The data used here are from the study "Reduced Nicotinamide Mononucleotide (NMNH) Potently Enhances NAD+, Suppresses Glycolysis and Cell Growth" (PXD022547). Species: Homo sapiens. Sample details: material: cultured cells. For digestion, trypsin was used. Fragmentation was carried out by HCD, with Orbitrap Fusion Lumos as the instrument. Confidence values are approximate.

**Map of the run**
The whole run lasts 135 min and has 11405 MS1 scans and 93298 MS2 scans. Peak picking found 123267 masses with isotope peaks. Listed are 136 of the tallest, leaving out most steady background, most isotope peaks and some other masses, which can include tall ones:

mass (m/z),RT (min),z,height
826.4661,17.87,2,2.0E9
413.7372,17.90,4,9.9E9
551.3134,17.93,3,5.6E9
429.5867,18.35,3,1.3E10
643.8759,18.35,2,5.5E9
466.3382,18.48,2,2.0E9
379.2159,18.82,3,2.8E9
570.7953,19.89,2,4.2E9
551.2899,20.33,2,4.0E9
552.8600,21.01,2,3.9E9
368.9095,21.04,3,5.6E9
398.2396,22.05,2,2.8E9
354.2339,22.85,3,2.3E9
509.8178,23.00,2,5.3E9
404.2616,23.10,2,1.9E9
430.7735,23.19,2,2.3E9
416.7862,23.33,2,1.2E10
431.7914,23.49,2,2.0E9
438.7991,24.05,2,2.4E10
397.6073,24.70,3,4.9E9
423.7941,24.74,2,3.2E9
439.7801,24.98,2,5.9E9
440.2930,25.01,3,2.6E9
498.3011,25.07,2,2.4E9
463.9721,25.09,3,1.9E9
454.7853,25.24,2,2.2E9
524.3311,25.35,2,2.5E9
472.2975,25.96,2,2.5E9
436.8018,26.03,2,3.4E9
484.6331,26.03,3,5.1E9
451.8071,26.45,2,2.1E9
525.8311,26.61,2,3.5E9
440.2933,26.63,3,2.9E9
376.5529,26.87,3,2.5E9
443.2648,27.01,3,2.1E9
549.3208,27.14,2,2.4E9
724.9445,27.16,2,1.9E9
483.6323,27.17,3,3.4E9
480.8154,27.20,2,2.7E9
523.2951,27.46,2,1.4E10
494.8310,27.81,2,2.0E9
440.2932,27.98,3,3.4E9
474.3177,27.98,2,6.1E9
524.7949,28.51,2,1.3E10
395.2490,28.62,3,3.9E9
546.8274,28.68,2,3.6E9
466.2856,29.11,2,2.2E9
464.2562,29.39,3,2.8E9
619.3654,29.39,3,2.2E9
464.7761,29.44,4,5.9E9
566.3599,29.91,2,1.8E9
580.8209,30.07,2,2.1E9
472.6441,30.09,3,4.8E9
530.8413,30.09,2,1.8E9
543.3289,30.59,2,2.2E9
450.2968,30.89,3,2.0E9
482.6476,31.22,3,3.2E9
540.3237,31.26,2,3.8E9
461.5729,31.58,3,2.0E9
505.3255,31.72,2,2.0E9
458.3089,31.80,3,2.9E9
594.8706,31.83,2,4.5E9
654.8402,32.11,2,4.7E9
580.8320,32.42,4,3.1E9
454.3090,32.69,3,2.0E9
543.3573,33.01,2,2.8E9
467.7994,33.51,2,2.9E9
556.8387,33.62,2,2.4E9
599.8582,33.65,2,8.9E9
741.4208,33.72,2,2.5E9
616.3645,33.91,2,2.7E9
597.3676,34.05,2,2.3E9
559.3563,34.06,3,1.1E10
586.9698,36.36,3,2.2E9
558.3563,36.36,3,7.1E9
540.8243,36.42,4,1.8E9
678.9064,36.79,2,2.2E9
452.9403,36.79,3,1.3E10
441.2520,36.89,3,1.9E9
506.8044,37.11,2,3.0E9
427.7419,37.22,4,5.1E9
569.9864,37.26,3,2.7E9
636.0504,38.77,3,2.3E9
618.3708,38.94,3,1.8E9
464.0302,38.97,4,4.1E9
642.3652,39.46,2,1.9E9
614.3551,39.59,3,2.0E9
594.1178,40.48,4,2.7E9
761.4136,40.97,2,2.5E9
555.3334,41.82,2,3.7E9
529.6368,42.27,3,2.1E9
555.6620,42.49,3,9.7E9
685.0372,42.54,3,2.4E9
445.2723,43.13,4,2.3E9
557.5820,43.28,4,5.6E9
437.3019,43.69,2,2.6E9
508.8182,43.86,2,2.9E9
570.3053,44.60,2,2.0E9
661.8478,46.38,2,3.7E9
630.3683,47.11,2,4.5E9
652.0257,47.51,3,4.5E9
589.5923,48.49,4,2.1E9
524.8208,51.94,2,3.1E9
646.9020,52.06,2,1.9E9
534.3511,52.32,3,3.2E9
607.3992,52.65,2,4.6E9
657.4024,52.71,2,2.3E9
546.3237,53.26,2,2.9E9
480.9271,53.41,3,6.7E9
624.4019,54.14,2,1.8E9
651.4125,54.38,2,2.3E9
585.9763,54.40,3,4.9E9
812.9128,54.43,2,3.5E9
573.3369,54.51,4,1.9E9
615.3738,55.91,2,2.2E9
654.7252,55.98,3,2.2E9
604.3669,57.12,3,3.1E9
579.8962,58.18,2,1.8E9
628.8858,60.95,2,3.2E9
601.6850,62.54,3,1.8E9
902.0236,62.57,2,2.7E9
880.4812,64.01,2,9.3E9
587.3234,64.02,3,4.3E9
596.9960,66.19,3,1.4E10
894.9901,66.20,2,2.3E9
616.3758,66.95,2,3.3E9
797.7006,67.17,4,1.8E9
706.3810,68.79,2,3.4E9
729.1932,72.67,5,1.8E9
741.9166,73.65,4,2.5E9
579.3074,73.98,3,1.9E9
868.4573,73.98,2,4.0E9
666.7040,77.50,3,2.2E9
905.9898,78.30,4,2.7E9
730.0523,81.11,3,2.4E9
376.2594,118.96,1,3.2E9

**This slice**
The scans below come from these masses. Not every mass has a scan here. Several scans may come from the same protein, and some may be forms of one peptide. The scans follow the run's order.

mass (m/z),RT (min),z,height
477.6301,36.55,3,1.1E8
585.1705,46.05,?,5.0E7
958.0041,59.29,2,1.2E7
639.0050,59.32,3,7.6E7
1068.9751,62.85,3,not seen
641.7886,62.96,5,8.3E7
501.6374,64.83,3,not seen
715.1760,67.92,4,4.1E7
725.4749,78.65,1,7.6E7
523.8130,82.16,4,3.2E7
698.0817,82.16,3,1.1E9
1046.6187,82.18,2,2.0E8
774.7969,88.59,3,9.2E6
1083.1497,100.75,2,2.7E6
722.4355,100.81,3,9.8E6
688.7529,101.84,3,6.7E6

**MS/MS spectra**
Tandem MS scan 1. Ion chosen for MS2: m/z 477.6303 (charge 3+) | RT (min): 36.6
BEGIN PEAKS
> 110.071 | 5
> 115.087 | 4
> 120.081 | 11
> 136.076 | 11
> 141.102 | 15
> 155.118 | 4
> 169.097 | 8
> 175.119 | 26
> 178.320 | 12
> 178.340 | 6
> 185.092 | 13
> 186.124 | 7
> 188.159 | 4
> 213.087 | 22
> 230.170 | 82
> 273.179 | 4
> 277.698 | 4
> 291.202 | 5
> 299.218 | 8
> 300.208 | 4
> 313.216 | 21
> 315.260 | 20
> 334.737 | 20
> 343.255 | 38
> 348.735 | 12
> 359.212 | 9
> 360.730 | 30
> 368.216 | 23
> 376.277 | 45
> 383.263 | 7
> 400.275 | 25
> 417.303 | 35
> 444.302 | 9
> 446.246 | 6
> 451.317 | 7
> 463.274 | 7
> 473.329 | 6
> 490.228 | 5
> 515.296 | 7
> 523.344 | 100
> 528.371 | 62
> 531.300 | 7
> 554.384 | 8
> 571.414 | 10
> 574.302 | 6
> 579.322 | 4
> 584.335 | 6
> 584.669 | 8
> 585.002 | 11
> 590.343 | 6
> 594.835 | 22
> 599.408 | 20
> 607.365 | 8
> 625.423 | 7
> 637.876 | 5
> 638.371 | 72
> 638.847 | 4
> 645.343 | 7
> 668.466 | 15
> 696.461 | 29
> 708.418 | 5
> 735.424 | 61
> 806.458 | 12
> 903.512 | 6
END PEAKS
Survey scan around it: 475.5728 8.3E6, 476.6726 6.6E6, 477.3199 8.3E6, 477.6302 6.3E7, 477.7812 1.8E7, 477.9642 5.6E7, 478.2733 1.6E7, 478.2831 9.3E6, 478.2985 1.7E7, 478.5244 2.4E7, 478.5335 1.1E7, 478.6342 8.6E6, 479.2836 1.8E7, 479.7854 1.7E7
Rank 1: IGK(+229.16)PAPDFK(+229.16) - firm
From: Peroxiredoxin-2 (PRDX2, P32119)
Assignments: 120.081 = imm(F) | 141.102 = int PA-CO | 169.097 = int PA | 185.092 = int PD-CO | 213.087 = int PD | 230.170 = whole tag | 313.216 = b4(2+) | 348.735 = b5(2+) | 359.212 = y4-H2O(2+) | 368.216 = y4(2+) | 376.277 = y1 | 523.344 = y2 | 528.371 = b3 | 625.423 = b4 | 638.371 = y3 | 668.466 = a5 | 696.461 = b5 | 735.424 = y4 | 806.458 = y5 | 903.512 = y6

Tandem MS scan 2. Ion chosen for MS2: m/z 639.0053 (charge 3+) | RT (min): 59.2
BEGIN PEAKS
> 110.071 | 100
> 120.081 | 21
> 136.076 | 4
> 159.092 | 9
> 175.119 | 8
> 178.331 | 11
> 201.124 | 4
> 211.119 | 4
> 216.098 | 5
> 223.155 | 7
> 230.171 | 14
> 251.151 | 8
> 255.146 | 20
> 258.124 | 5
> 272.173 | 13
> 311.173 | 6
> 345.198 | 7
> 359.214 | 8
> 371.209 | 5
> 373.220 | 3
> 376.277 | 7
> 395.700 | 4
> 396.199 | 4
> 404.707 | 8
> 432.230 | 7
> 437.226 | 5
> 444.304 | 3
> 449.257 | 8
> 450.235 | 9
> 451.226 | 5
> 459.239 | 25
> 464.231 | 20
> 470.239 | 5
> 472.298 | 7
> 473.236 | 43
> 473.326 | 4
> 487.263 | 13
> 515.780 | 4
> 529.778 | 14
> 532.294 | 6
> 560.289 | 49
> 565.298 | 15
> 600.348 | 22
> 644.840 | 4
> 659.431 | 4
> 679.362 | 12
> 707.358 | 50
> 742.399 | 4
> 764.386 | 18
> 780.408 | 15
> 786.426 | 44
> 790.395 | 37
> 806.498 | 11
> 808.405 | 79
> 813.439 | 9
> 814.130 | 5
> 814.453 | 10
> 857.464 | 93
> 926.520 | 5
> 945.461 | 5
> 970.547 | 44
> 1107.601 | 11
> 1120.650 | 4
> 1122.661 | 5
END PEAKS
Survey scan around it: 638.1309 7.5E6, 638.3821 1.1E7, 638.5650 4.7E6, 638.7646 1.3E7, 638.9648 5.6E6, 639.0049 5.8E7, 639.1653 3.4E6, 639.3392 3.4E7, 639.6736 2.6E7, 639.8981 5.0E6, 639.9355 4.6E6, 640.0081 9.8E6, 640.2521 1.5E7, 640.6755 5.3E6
Rank 1: (+229.16)-DSQFTHLAWINTPR - firm
From: Peroxiredoxin-2 (PRDX2, P32119) (or a close relative)
Assignments: 110.071 = imm(H) | 120.081 = imm(F) | 159.092 = imm(W) | 175.119 = y1 | 216.098 = int SQ | 223.155 = int HL-CO | 230.171 = whole tag | 251.151 = int HL | 255.146 = y2-NH3 | 258.124 = int AW | 272.173 = y2 | 345.198 = b1 | 371.209 = int LAW | 373.220 = y3 | 432.230 = b2 | 464.231 = b6-H2O(2+) | 470.239 = y4-NH3 | 473.236 = b6(2+) | 487.263 = y4 | 529.778 = b7(2+) | 532.294 = a3 | 560.289 = b3 | 565.298 = b8(2+) | 600.348 = y5 | 679.362 = a4 | 707.358 = b4 | 742.399 = y12(2+) | 780.408 = a5 | 786.426 = y6 | 790.395 = b5-H2O | 808.405 = b5 | 857.464 = y7 | 945.461 = b6 | 970.547 = y8 | 1107.601 = y9

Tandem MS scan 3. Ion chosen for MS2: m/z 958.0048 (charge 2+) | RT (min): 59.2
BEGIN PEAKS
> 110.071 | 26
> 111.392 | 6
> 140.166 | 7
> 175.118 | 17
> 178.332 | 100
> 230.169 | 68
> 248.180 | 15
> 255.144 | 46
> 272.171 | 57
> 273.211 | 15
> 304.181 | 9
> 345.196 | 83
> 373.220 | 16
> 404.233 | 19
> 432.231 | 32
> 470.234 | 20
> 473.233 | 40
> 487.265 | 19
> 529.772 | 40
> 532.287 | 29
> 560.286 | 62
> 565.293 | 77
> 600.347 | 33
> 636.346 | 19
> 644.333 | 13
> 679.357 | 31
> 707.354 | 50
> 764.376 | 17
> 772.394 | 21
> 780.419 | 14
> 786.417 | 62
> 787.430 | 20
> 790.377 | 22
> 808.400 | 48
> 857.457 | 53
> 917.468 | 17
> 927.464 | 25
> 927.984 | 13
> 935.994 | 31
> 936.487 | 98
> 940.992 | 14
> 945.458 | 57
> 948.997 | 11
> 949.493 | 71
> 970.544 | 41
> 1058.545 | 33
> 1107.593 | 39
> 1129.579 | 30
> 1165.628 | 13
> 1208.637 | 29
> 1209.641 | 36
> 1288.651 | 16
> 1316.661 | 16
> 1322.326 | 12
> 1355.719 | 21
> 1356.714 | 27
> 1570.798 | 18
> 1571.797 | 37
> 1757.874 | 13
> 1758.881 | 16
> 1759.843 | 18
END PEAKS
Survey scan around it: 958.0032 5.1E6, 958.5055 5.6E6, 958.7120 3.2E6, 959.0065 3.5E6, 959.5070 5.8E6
The same neutral mass as scan 2, in a different charge state and at about the same time. Recurring here: scan 2's y2, y3, y4, y5, y6, y7, y8 and y9.
Rank 1: (+229.16)-DSQFTHLAWINTPR - firm
From: Peroxiredoxin-2 (PRDX2, P32119) (or a close relative)
Assignments: 110.071 = imm(H) | 175.118 = y1 | 230.169 = whole tag | 255.144 = y2-NH3 | 272.171 = y2 | 345.196 = b1 | 373.220 = y3 | 404.233 = a2 | 432.231 = b2 | 470.234 = y4-NH3 | 487.265 = y4 | 529.772 = b7(2+) | 532.287 = a3 | 560.286 = b3 | 565.293 = b8(2+) | 600.347 = y5 | 679.357 = a4 | 707.354 = b4 | 786.417 = y6 | 808.400 = b5 | 857.457 = y7 | 917.468 = a6 | 927.464 = b6-H2O | 945.458 = b6 | 948.997 = precursor-H2O(2+) | 949.493 = precursor-NH3(2+) | 970.544 = y8 | 1058.545 = b7 | 1107.593 = y9 | 1129.579 = b8 | 1208.637 = y10 | 1209.641 = y10 M+1 | 1355.719 = y11 | 1356.714 = y11 M+1 | 1570.798 = y13

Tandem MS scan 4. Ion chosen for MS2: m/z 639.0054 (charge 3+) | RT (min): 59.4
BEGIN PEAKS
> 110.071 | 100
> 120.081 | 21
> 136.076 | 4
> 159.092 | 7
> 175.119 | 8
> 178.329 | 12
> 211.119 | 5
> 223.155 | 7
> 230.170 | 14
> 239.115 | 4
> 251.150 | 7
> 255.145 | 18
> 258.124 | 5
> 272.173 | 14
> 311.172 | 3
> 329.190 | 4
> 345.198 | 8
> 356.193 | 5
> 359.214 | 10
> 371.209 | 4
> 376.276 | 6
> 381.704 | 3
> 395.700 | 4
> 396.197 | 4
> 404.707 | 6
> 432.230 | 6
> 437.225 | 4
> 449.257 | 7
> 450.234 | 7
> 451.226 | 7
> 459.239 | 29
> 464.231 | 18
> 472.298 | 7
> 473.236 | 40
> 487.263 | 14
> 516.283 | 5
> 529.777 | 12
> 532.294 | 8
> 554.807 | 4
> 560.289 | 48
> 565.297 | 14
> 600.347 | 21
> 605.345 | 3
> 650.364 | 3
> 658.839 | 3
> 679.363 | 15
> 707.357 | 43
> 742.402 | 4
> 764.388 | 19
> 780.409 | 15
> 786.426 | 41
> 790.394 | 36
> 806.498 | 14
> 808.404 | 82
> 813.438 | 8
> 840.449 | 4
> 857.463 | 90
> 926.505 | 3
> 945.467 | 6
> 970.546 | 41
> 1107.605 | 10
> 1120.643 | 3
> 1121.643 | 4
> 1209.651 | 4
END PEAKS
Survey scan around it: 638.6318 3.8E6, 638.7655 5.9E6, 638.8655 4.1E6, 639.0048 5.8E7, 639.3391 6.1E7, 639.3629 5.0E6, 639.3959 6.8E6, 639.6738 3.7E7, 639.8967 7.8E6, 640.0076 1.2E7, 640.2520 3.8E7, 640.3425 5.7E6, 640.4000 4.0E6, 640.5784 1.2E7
The same precursor as scan 2 and at about the same time. Shared peaks include that scan's y1, y2, y4, y5, y6, y7, y8 and y9.
Rank 1: (+229.16)-DSQFTHLAWINTPR - firm
From: Peroxiredoxin-2 (PRDX2, P32119) (or a close relative)
Assignments: 110.071 = imm(H) | 120.081 = imm(F) | 159.092 = imm(W) | 175.119 = y1 | 211.119 = int TH-CO | 223.155 = int HL-CO | 230.170 = whole tag | 239.115 = int TH | 251.150 = int HL | 255.145 = y2-NH3 | 258.124 = int AW | 272.173 = y2 | 345.198 = b1 | 356.193 = y3-NH3 | 371.209 = int LAW | 432.230 = b2 | 464.231 = b6-H2O(2+) | 473.236 = b6(2+) | 487.263 = y4 | 529.777 = b7(2+) | 532.294 = a3 | 560.289 = b3 | 565.297 = b8(2+) | 600.347 = y5 | 679.363 = a4 | 707.357 = b4 | 780.409 = a5 | 786.426 = y6 | 790.394 = b5-H2O | 808.404 = b5 | 857.463 = y7 | 945.467 = b6 | 970.546 = y8 | 1107.605 = y9

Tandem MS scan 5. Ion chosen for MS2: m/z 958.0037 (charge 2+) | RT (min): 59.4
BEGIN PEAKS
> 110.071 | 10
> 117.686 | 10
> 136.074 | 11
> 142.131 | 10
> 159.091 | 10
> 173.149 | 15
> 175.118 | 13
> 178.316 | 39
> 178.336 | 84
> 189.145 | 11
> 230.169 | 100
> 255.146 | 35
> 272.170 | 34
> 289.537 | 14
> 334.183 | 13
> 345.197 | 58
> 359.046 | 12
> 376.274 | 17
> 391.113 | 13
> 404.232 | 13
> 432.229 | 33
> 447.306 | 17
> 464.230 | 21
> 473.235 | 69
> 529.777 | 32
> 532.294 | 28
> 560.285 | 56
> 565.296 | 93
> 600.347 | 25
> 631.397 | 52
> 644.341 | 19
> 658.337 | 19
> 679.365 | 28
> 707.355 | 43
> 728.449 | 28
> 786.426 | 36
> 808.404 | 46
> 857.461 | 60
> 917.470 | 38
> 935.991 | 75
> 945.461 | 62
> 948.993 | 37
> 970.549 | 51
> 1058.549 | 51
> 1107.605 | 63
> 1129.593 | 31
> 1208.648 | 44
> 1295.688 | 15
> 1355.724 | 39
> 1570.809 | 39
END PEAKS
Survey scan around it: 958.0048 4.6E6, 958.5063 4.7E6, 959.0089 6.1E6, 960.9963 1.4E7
Same neutral mass as scan 2, at another charge and at about the same time. Recurring here: that scan's b8(2+), y1, y2, y5, y6, y7, y8 and y9.
Rank 1: (+229.16)-DSQFTHLAWINTPR - firm
From: Peroxiredoxin-2 (PRDX2, P32119) (or a close relative)
Assignments: 110.071 = imm(H) | 159.091 = imm(W) | 175.118 = y1 | 230.169 = whole tag | 255.146 = y2-NH3 | 272.170 = y2 | 345.197 = b1 | 404.232 = a2 | 432.229 = b2 | 529.777 = b7(2+) | 532.294 = a3 | 560.285 = b3 | 565.296 = b8(2+) | 600.347 = y5 | 658.337 = b9(2+) | 679.365 = a4 | 707.355 = b4 | 786.426 = y6 | 808.404 = b5 | 857.461 = y7 | 917.470 = a6 | 945.461 = b6 | 948.993 = precursor-H2O(2+) | 970.549 = y8 | 1058.549 = b7 | 1107.605 = y9 | 1129.593 = b8 | 1208.648 = y10 | 1355.724 = y11 | 1570.809 = y13

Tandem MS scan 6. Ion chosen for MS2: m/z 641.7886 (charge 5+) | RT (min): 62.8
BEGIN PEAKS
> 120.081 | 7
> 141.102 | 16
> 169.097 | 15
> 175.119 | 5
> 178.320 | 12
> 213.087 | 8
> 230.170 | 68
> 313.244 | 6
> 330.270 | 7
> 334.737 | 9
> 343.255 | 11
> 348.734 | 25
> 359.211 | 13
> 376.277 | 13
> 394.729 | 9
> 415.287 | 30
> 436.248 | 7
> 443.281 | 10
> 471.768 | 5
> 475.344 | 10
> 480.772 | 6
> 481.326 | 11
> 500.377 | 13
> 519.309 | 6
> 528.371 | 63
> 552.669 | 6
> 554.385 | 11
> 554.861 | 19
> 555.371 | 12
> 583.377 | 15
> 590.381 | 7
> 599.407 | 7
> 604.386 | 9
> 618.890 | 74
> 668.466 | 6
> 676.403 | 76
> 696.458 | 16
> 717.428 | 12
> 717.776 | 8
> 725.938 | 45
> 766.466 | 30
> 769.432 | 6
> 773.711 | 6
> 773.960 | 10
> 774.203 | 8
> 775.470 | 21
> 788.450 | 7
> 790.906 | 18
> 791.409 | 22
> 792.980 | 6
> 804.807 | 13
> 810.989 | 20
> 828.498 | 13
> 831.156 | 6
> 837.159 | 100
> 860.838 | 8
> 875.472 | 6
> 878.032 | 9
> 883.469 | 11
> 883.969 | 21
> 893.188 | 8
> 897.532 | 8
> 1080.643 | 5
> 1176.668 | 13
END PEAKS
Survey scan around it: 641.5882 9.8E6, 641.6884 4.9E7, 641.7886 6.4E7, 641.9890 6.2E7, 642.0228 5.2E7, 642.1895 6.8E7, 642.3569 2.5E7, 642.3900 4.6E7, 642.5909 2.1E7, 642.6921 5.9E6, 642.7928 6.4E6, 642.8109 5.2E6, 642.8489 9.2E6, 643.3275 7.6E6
Relative to scan 1, the neutral mass is about 1774.04 Da heavier. The peaks in common include scan 1's b3, b5, b5(2+) and y1.
Rank 1: IGK(+229.16)PAPDFK(+229.16)ATAVVDGAFK(+229.16)EVK(+229.16) - firm
From: Peroxiredoxin-2 (PRDX2, P32119)
Assignments: 120.081 = imm(F) | 141.102 = int PA-CO | 169.097 = int PA | 213.087 = int PD | 230.170 = whole tag | 348.734 = b5(2+) | 376.277 = y1 | 415.287 = int GK(+229.16) | 475.344 = y2 | 481.326 = y4(2+) | 500.377 = a3 | 528.371 = b3 | 552.669 = b12(3+) | 554.861 = y5(2+) | 583.377 = int GK(+229.16)PA | 590.381 = y6(2+) | 604.386 = y3 | 618.890 = y7(2+) | 668.466 = a5 | 676.403 = y8(2+) | 696.458 = b5 | 717.428 = y9-NH3(2+) | 725.938 = y9(2+) | 766.466 = y15(3+) | 775.470 = y10(2+) | 788.450 = int PDFK(+229.16)A | 792.980 = b11(2+) | 804.807 = y16(3+) | 810.989 = y11(2+) | 828.498 = b12(2+) | 837.159 = y17(3+) | 860.838 = y18(3+) | 878.032 = b13(2+) | 893.188 = y19(3+)

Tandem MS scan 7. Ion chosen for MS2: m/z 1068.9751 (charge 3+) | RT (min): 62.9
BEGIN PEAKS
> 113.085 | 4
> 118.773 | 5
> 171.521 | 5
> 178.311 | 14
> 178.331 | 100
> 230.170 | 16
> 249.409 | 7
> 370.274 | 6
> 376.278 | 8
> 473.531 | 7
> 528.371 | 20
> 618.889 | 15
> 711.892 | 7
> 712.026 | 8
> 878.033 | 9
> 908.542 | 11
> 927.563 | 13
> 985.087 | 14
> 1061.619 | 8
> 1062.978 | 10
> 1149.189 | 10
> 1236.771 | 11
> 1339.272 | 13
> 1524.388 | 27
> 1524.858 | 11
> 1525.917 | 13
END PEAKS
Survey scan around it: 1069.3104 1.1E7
The same neutral mass as scan 6, in a different charge state and at about the same time. The peaks in common include that scan's b3, b13(2+), y1 and y7(2+).
Rank 1: IGK(+229.16)PAPDFK(+229.16)ATAVVDGAFK(+229.16)EVK(+229.16) - good
From: Peroxiredoxin-2 (PRDX2, P32119)
Assignments: 230.170 = whole tag | 376.278 = y1 | 528.371 = b3 | 618.889 = y7(2+) | 878.033 = b13(2+) | 908.542 = b7 | 927.563 = b14(2+) | 985.087 = b15(2+) | 1062.978 = precursor-H2O(3+) | 1149.189 = y15(2+) | 1236.771 = y7 | 1339.272 = y19(2+)

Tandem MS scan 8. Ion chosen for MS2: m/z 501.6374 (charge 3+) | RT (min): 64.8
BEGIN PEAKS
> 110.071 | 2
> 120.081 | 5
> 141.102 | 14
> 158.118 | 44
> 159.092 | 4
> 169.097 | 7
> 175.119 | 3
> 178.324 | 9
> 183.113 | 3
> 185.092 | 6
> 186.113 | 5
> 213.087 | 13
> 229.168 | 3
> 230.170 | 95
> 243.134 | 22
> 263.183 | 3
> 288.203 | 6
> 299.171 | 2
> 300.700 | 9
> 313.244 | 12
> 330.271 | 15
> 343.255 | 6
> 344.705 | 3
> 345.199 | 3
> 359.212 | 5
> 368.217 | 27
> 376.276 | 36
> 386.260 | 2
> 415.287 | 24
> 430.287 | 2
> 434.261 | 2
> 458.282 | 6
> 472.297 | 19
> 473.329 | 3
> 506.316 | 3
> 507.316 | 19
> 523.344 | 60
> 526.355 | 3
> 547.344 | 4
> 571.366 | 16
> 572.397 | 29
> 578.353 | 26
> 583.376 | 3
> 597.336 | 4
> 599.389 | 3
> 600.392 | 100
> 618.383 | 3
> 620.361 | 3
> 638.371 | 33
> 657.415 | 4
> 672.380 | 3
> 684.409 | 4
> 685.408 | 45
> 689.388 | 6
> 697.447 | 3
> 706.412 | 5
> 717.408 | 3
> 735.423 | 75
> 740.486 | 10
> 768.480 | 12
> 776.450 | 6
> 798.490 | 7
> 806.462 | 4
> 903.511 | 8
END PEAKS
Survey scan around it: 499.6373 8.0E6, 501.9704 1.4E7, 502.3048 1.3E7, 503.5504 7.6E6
Rank 1: (+229.16)-IGK(+72.02)PAPDFK(+229.16) - tentative
From: Peroxiredoxin-2 (PRDX2, P32119), if the peptide is right
Assignments: 120.081 = imm(F) | 141.102 = int PA-CO | 169.097 = int PA | 185.092 = int PD-CO | 213.087 = int PD | 230.170 = whole tag | 300.700 = b3(2+) | 343.255 = b1 | 359.212 = y4-H2O(2+) | 368.217 = y4(2+) | 376.276 = y1 | 506.316 = y2-NH3 | 523.344 = y2 | 572.397 = a3 | 600.392 = b3 | 620.361 = y3-H2O | 638.371 = y3 | 697.447 = b4 | 717.408 = y4-H2O | 735.423 = y4 | 740.486 = a5 | 768.480 = b5 | 806.462 = y5 | 903.511 = y6

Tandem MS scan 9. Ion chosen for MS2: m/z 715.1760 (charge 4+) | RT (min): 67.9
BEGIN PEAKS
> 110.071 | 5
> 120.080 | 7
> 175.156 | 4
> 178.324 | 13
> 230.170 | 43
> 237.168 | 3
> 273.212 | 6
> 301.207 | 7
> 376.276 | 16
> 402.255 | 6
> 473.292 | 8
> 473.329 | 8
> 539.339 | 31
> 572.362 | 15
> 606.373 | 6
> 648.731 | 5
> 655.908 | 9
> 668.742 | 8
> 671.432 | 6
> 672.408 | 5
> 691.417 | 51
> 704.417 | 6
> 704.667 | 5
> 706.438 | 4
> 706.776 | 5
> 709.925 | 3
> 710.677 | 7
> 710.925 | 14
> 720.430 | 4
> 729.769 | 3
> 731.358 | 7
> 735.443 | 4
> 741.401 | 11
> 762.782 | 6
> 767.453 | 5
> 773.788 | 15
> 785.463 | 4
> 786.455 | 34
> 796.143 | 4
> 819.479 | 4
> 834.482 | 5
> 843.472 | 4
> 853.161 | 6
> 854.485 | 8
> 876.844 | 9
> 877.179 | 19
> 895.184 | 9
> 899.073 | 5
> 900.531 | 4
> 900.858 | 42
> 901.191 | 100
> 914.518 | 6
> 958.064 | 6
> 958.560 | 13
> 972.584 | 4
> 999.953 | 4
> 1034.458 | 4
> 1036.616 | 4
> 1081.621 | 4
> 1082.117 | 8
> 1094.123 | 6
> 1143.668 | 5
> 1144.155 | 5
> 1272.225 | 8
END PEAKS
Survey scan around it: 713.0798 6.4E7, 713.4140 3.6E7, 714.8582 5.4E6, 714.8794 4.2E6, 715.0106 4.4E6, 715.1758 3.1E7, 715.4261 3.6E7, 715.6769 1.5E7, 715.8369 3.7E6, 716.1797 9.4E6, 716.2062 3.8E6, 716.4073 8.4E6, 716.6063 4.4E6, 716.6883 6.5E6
Rank 1: (+229.16)-ATAVVDGAFK(+229.16)EVK(+229.16)LSDYK(+229.16) - firm
From: Peroxiredoxin-2 (PRDX2, P32119)
Assignments: 120.080 = imm(F) | 230.170 = whole tag | 273.212 = a1 | 301.207 = b1 | 376.276 = y1 | 402.255 = b2 | 473.292 = b3 | 539.339 = y2 | 572.362 = b4 | 606.373 = y6(2+) | 648.731 = y10(3+) | 655.908 = y7(2+) | 668.742 = b13(3+) | 671.432 = b5 | 672.408 = y11(3+) | 691.417 = y12(3+) | 706.438 = b14(3+) | 706.776 = b14(3+) M+1 | 709.925 = b10(2+) | 710.677 = precursor-H2O(4+) | 710.925 = precursor-NH3(4+) | 720.430 = y8(2+) | 729.769 = y13(3+) | 735.443 = b15(3+) | 741.401 = y4 | 762.782 = y14(3+) | 773.788 = b16(3+) | 786.455 = b6 | 819.479 = y16(3+) | 843.472 = b7 | 853.161 = y17(3+) | 854.485 = y5 | 914.518 = b8 | 972.584 = y10(2+) | 1036.616 = y12(2+) | 1094.123 = y13(2+) | 1143.668 = y14(2+)

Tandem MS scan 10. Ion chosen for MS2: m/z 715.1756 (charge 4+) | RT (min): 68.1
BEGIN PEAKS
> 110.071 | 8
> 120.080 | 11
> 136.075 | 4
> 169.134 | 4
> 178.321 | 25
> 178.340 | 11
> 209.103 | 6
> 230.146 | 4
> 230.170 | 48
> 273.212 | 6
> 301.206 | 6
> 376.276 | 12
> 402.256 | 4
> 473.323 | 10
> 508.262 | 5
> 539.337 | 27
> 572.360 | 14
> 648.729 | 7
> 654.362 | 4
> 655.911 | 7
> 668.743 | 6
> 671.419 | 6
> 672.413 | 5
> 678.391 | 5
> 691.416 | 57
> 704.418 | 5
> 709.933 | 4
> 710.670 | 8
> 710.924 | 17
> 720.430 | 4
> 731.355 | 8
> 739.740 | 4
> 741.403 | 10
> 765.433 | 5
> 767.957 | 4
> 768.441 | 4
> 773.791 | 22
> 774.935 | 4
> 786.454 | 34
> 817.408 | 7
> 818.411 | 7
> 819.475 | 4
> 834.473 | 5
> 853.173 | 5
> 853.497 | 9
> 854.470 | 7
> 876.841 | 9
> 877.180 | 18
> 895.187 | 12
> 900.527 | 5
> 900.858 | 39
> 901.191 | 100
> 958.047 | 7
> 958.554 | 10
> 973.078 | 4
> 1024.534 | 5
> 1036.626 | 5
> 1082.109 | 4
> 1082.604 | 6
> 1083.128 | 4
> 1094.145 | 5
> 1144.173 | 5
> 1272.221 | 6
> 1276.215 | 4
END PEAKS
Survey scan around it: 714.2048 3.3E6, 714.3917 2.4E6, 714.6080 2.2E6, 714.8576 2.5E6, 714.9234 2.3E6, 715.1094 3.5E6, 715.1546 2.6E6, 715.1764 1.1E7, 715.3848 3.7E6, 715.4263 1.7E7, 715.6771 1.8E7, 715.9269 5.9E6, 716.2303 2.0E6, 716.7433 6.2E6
Same precursor as scan 9 and at about the same time. Recurring here: that scan's y8(2+), y10(3+), y11(3+), y12(2+), y12(3+), y13(2+), y16(3+) and y17(3+).
Rank 1: (+229.16)-ATAVVDGAFK(+229.16)EVK(+229.16)LSDYK(+229.16) - firm
From: Peroxiredoxin-2 (PRDX2, P32119)
Assignments: 120.080 = imm(F) | 136.075 = imm(Y) | 230.170 = whole tag | 273.212 = a1 | 301.206 = b1 | 376.276 = y1 | 402.256 = b2 | 539.337 = y2 | 572.360 = b4 | 648.729 = y10(3+) | 654.362 = y3 | 655.911 = y7(2+) | 668.743 = b13(3+) | 671.419 = b5 | 672.413 = y11(3+) | 691.416 = y12(3+) | 709.933 = b10(2+) | 710.670 = precursor-H2O(4+) | 710.924 = precursor-NH3(4+) | 720.430 = y8(2+) | 741.403 = y4 | 765.433 = b11-H2O(2+) | 768.441 = b6-H2O | 773.791 = b16(3+) | 786.454 = b6 | 819.475 = y16(3+) | 853.173 = y17(3+) | 854.470 = y5 | 1036.626 = y12(2+) | 1094.145 = y13(2+)

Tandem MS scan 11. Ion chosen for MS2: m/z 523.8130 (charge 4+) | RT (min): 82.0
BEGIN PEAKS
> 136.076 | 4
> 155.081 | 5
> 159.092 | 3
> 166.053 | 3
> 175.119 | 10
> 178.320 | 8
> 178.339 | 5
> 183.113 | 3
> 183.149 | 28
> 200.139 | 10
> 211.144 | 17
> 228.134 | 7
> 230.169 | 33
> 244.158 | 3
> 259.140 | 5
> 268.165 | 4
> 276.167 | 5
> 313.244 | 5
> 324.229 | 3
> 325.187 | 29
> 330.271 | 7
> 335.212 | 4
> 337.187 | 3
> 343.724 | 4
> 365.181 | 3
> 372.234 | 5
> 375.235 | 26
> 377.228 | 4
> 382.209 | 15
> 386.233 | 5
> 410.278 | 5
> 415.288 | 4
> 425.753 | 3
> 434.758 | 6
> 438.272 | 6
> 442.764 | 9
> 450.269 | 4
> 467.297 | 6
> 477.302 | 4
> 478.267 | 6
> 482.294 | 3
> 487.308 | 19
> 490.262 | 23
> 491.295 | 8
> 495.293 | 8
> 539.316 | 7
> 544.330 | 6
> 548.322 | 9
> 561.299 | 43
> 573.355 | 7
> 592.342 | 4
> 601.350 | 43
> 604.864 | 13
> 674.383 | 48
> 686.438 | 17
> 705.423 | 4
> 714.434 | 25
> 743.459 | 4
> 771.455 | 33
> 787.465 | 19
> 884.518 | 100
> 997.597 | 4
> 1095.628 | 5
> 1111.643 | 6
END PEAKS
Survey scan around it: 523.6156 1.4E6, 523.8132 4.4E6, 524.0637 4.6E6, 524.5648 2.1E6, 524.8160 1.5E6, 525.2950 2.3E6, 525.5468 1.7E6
Rank 1: K(+229.16)EGGLGPLNIPLLADVTR - firm
From: Peroxiredoxin-2 (PRDX2, P32119)
Assignments: 155.081 = int GP | 175.119 = y1 | 183.149 = int PL-CO | 200.139 = int LN-CO | 211.144 = int PL | 228.134 = int LN | 230.169 = whole tag | 244.158 = b2(2+) | 259.140 = y2-NH3 | 268.165 = int LGP | 276.167 = y2 | 324.229 = int IPL | 325.187 = int PLN | 330.271 = a1 | 375.235 = y3 | 377.228 = b6-H2O(2+) | 382.209 = int GPLN | 386.233 = b6(2+) | 425.753 = b7-H2O(2+) | 434.758 = b7(2+) | 438.272 = int PLNI | 442.764 = y8(2+) | 482.294 = b8-H2O(2+) | 487.308 = b2 | 490.262 = y4 | 491.295 = b8(2+) | 539.316 = b9-H2O(2+) | 544.330 = b3 | 548.322 = b9(2+) | 561.299 = y5 | 573.355 = a4 | 601.350 = b4 | 604.864 = b10(2+) | 674.383 = y6 | 686.438 = a5 | 714.434 = b5 | 743.459 = a6 | 771.455 = b6 | 787.465 = y7 | 884.518 = y8 | 997.597 = y9 | 1095.628 = b9 | 1111.643 = y10

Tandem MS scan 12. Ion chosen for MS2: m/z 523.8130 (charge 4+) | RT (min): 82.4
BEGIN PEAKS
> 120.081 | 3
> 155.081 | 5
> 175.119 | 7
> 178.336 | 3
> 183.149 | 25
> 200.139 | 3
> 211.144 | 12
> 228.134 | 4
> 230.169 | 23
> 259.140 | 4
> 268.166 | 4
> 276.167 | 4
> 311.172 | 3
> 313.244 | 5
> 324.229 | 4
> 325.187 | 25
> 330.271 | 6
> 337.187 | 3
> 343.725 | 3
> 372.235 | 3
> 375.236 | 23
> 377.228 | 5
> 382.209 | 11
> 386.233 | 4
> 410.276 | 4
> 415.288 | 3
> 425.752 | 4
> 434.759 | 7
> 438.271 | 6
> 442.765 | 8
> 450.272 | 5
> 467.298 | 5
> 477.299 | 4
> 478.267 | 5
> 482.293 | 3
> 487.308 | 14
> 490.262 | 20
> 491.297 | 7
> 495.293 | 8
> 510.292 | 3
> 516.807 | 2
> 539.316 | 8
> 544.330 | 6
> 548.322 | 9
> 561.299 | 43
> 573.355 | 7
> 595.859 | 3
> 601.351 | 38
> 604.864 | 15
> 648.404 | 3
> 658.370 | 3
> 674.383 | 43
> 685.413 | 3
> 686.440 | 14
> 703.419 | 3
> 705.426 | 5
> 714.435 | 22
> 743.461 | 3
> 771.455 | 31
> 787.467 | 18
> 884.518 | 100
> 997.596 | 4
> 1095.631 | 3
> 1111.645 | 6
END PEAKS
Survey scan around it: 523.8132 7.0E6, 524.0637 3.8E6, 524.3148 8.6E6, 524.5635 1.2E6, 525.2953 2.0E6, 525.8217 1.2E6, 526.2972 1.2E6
The same precursor as scan 11 and at about the same time. The peaks in common include scan 11's y4, y5, y6, y7, y8, y8(2+), y9 and y10.
Rank 1: K(+229.16)EGGLGPLNIPLLADVTR - firm
From: Peroxiredoxin-2 (PRDX2, P32119)
Assignments: 155.081 = int GP | 175.119 = y1 | 183.149 = int PL-CO | 200.139 = int LN-CO | 211.144 = int PL | 228.134 = int LN | 230.169 = whole tag | 259.140 = y2-NH3 | 268.166 = int LGP | 276.167 = y2 | 324.229 = int IPL | 325.187 = int PLN | 330.271 = a1 | 375.236 = y3 | 377.228 = b6-H2O(2+) | 382.209 = int GPLN | 386.233 = b6(2+) | 425.752 = b7-H2O(2+) | 434.759 = b7(2+) | 438.271 = int PLNI | 442.765 = y8(2+) | 482.293 = b8-H2O(2+) | 487.308 = b2 | 490.262 = y4 | 491.297 = b8(2+) | 510.292 = int PLLAD | 539.316 = b9-H2O(2+) | 544.330 = b3 | 548.322 = b9(2+) | 561.299 = y5 | 573.355 = a4 | 595.859 = b10-H2O(2+) | 601.351 = b4 | 604.864 = b10(2+) | 648.404 = int PLNIPL | 674.383 = y6 | 686.440 = a5 | 714.435 = b5 | 743.461 = a6 | 771.455 = b6 | 787.467 = y7 | 884.518 = y8 | 997.596 = y9 | 1095.631 = b9 | 1111.645 = y10

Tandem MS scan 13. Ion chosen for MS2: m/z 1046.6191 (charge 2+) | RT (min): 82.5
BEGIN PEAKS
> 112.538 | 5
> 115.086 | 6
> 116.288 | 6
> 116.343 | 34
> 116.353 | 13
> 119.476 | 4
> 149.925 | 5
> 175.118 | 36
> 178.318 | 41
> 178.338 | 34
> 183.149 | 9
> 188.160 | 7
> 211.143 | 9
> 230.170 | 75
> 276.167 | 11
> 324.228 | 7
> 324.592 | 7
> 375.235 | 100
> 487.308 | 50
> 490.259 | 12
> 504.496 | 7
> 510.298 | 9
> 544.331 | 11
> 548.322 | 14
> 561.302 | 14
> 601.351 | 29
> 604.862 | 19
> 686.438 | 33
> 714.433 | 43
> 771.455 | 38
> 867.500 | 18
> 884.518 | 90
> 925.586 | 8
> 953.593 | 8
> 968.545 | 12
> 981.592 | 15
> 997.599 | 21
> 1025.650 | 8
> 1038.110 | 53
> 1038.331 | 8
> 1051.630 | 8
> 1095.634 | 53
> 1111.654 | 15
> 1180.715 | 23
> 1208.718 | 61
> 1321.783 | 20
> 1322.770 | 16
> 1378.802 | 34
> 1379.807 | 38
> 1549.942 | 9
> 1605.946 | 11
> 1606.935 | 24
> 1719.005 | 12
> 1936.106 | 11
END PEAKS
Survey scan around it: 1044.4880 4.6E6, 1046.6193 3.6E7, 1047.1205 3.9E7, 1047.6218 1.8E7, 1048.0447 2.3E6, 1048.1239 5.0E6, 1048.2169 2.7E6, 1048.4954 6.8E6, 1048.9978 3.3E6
Same neutral mass as scan 11, in a different charge state. The peaks in common include that scan's y1, y2, y3, y4, y5, y8, y9 and y10.
Rank 1: K(+229.16)EGGLGPLNIPLLADVTR - firm
From: Peroxiredoxin-2 (PRDX2, P32119)
Assignments: 175.118 = y1 | 183.149 = int PL-CO | 211.143 = int PL | 230.170 = whole tag | 276.167 = y2 | 324.228 = int IPL | 375.235 = y3 | 487.308 = b2 | 490.259 = y4 | 544.331 = b3 | 548.322 = b9(2+) | 561.302 = y5 | 601.351 = b4 | 604.862 = b10(2+) | 686.438 = a5 | 714.433 = b5 | 771.455 = b6 | 867.500 = y8-NH3 | 884.518 = y8 | 953.593 = a8 | 981.592 = b8 | 997.599 = y9 | 1038.110 = precursor-NH3(2+) | 1095.634 = b9 | 1111.654 = y10 | 1208.718 = b10 | 1321.783 = y12 | 1378.802 = y13 | 1379.807 = y13 M+1

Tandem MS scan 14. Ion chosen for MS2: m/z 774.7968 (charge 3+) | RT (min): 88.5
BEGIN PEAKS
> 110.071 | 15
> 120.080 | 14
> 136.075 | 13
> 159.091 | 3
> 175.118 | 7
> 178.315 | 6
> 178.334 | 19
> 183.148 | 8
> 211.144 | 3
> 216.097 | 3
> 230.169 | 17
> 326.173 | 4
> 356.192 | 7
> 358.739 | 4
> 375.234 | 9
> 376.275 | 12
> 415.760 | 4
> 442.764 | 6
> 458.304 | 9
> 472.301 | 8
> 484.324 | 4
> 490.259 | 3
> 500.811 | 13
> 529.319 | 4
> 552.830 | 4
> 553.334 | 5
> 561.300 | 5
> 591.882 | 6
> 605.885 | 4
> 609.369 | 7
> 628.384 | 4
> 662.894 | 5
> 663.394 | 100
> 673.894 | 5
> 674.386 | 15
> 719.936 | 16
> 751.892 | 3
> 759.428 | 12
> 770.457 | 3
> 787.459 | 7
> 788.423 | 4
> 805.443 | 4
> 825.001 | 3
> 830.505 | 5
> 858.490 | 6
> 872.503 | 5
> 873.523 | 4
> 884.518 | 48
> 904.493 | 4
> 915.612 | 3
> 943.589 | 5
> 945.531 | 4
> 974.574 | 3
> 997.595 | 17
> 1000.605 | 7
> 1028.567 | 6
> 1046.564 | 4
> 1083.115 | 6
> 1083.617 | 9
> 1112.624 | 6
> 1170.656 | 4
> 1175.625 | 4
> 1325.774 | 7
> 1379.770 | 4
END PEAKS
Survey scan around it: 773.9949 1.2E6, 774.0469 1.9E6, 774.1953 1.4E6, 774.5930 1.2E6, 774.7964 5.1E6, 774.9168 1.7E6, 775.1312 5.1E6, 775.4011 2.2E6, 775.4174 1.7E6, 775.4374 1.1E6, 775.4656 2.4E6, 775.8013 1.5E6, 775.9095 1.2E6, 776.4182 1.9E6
Relative to scan 13, the neutral mass is about 230.14 Da heavier. Shared peaks include that scan's y1, y3, y4, y5, y8 and y9. Moved by the same mass, divided by the ion's charge: that scan's b9 to 1325.774, b9(2+) to 663.394, b10(2+) to 719.936.
Rank 1: (+229.16)-K(+229.16)EGGLGPLN(+0.98)IPLLADVTR - firm
From: Peroxiredoxin-2 (PRDX2, P32119)
Assignments: 175.118 = y1 | 183.148 = int PL-CO | 211.144 = int PL | 230.169 = whole tag | 358.739 = b2(2+) | 375.234 = y3 | 415.760 = b4(2+) | 442.764 = y8(2+) | 472.301 = b5(2+) | 490.259 = y4 | 500.811 = b6(2+) | 561.300 = y5 | 605.885 = b8(2+) | 663.394 = b9(2+) | 674.386 = y6 | 719.936 = b10(2+) | 787.459 = y7 | 825.001 = b12(2+) | 830.505 = b4 | 884.518 = y8 | 943.589 = b5 | 974.574 = b15(2+) | 997.595 = y9 | 1000.605 = b6 | 1112.624 = y10 | 1325.774 = b9 | 1379.770 = y13

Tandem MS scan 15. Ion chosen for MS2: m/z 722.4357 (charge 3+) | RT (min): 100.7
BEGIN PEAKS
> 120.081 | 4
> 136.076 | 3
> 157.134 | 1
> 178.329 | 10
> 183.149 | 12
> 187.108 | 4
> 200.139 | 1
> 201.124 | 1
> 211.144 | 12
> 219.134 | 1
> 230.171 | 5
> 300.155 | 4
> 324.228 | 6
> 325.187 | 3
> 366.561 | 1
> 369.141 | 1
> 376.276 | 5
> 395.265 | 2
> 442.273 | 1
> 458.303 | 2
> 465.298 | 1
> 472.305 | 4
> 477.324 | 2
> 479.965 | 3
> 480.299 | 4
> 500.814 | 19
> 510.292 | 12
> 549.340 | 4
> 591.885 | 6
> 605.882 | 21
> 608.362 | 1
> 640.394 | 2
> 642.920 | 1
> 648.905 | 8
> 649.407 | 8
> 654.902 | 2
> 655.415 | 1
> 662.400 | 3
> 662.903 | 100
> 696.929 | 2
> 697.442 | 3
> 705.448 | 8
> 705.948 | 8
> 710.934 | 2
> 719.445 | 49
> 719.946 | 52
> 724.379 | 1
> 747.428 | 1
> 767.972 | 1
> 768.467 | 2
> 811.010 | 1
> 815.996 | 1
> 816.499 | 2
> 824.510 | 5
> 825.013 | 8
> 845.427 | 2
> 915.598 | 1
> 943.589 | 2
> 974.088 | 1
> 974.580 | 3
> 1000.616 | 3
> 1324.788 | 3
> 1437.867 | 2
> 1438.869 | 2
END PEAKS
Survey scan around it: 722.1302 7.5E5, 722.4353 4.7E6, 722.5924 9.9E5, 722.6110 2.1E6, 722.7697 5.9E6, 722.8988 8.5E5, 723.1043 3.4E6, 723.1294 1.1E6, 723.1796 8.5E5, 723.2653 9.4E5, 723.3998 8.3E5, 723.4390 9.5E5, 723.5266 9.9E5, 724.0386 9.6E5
Compared with scan 14, this peptide measures about 157.08 Da lighter. The peaks in common include that scan's b5, b5(2+), b6, b6(2+) and b8(2+).
Rank 1: (+229.16)-K(+229.16)EGGLGPLNIPLLADVT - firm
From: Peroxiredoxin-2 (PRDX2, P32119)
Assignments: 183.149 = int PL-CO | 201.124 = y2-H2O | 211.144 = int PL | 219.134 = y2 | 230.171 = whole tag | 300.155 = int LAD | 324.228 = int IPL | 325.187 = int PLN | 395.265 = int PLLA | 472.305 = b5(2+) | 500.814 = b6(2+) | 510.292 = int PLLAD | 549.340 = b7(2+) | 605.882 = b8(2+) | 662.903 = b9(2+) | 710.934 = b10-NH3(2+) | 719.445 = b10(2+) | 719.946 = b10(2+) M+1 | 767.972 = b11(2+) | 768.467 = b11(2+) M+1 | 815.996 = b12-NH3(2+) | 816.499 = b12-NH3(2+) M+1 | 824.510 = b12(2+) | 825.013 = b12(2+) M+1 | 915.598 = a5 | 943.589 = b5 | 974.088 = b15(2+) | 1000.616 = b6 | 1324.788 = b9

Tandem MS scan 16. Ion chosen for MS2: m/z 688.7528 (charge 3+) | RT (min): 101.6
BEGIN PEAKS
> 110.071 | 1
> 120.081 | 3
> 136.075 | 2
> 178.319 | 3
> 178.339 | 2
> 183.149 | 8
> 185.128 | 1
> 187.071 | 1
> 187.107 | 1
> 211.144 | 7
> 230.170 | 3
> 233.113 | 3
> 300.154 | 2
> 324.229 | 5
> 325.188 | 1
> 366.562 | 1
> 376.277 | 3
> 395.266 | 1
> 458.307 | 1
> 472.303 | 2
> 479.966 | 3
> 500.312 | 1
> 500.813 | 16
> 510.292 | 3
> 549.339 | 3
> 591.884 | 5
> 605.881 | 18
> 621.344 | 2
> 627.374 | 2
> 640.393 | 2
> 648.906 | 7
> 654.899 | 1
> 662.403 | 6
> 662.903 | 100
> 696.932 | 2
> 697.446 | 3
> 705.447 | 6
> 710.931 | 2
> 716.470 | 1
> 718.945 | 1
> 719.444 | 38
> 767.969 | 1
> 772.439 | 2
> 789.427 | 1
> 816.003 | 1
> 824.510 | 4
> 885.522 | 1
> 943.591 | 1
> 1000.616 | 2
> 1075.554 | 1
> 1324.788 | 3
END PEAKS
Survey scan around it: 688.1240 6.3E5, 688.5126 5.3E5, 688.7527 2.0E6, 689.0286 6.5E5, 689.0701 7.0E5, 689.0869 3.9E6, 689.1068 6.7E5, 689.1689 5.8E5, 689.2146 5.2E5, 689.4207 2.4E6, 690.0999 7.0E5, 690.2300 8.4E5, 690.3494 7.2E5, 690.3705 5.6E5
Compared with scan 15, the neutral mass is about 101.05 Da lighter. Shared peaks include that scan's b6(2+), b7(2+), b8(2+), b9, b9(2+), b10(2+), b11(2+) and b12(2+).
Rank 1: (+229.16)-K(+229.16)EGGLGPLNIPLLADV - firm
From: Peroxiredoxin-2 (PRDX2, P32119)
Assignments: 183.149 = int PL-CO | 185.128 = int LA | 187.071 = int EG | 211.144 = int PL | 230.170 = whole tag | 233.113 = y2 | 300.154 = int LAD | 324.229 = int IPL | 325.188 = int PLN | 395.266 = int PLLA | 472.303 = b5(2+) | 500.813 = b6(2+) | 510.292 = int PLLAD | 549.339 = b7(2+) | 605.881 = b8(2+) | 627.374 = y6 | 662.903 = b9(2+) | 710.931 = b10-NH3(2+) | 716.470 = b2 | 719.444 = b10(2+) | 767.969 = b11(2+) | 816.003 = b12-NH3(2+) | 824.510 = b12(2+) | 943.591 = b5 | 1000.616 = b6 | 1324.788 = b9

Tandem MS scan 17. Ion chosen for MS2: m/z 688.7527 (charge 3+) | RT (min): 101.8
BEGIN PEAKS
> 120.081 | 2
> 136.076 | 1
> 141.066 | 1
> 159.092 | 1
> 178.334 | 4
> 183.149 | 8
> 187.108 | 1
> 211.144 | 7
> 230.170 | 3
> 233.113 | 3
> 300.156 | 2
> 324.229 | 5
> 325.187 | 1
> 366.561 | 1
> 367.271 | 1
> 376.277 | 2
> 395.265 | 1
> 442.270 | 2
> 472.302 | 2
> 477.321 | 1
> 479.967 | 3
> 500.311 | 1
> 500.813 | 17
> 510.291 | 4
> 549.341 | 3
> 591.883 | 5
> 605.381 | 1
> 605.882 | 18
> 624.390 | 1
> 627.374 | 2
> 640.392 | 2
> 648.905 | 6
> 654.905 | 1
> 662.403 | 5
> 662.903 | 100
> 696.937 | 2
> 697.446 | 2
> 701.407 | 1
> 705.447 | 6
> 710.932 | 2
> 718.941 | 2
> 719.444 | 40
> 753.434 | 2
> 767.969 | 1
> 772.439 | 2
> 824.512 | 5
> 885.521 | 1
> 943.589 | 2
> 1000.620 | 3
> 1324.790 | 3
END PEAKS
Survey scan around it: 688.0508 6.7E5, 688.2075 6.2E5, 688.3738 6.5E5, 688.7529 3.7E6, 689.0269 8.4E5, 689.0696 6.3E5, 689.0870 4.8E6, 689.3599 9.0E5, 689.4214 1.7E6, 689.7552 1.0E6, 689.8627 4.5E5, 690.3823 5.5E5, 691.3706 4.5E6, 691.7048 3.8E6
The same precursor as scan 16 and at about the same time. The peaks in common include that scan's b8(2+), b9, b9(2+), b10(2+), b11(2+), b12(2+), y2 and y6.
Rank 1: (+229.16)-K(+229.16)EGGLGPLNIPLLADV - firm
From: Peroxiredoxin-2 (PRDX2, P32119)
Assignments: 183.149 = int PL-CO | 211.144 = int PL | 230.170 = whole tag | 233.113 = y2 | 300.156 = int LAD | 324.229 = int IPL | 325.187 = int PLN | 395.265 = int PLLA | 472.302 = b5(2+) | 500.813 = b6(2+) | 510.291 = int PLLAD | 549.341 = b7(2+) | 605.882 = b8(2+) | 627.374 = y6 | 662.903 = b9(2+) | 710.932 = b10-NH3(2+) | 719.444 = b10(2+) | 767.969 = b11(2+) | 824.512 = b12(2+) | 943.589 = b5 | 1000.620 = b6 | 1324.790 = b9

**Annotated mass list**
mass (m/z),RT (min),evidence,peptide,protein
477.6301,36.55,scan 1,IGK(+229.16)PAPDFK(+229.16),PRDX2
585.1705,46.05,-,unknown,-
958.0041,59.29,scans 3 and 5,(+229.16)-DSQFTHLAWINTPR,PRDX2 (or a close relative)
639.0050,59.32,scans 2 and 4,(+229.16)-DSQFTHLAWINTPR,PRDX2 (or a close relative)
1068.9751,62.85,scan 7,IGK(+229.16)PAPDFK(+229.16)ATAVVDGAFK(+229.16)EVK(+229.16),PRDX2
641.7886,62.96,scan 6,IGK(+229.16)PAPDFK(+229.16)ATAVVDGAFK(+229.16)EVK(+229.16),PRDX2
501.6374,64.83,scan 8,(+229.16)-IGK(+72.02)PAPDFK(+229.16) (only a guess),"PRDX2, if the peptide is right"
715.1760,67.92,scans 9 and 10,(+229.16)-ATAVVDGAFK(+229.16)EVK(+229.16)LSDYK(+229.16),PRDX2
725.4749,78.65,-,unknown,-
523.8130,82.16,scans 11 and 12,K(+229.16)EGGLGPLNIPLLADVTR,PRDX2
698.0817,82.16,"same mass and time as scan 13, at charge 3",K(+229.16)EGGLGPLNIPLLADVTR,PRDX2
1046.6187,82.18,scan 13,K(+229.16)EGGLGPLNIPLLADVTR,PRDX2
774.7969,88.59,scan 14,(+229.16)-K(+229.16)EGGLGPLN(+0.98)IPLLADVTR,PRDX2
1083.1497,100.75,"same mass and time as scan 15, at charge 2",(+229.16)-K(+229.16)EGGLGPLNIPLLADVT,PRDX2
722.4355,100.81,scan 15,(+229.16)-K(+229.16)EGGLGPLNIPLLADVT,PRDX2
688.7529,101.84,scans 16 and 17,(+229.16)-K(+229.16)EGGLGPLNIPLLADV,PRDX2

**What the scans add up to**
- Scans 1, 2, 3, 4, 5, 6, 7, 9, 10, 11, 12, 13, 14, 15, 16 and 17: 7 peptides of Peroxiredoxin-2 (PRDX2, P32119). These scans cover residues 8-34 and 78-109 of its 198 residues. 1 of the peptides could also come from a close relative. Scan 8 may belong here too.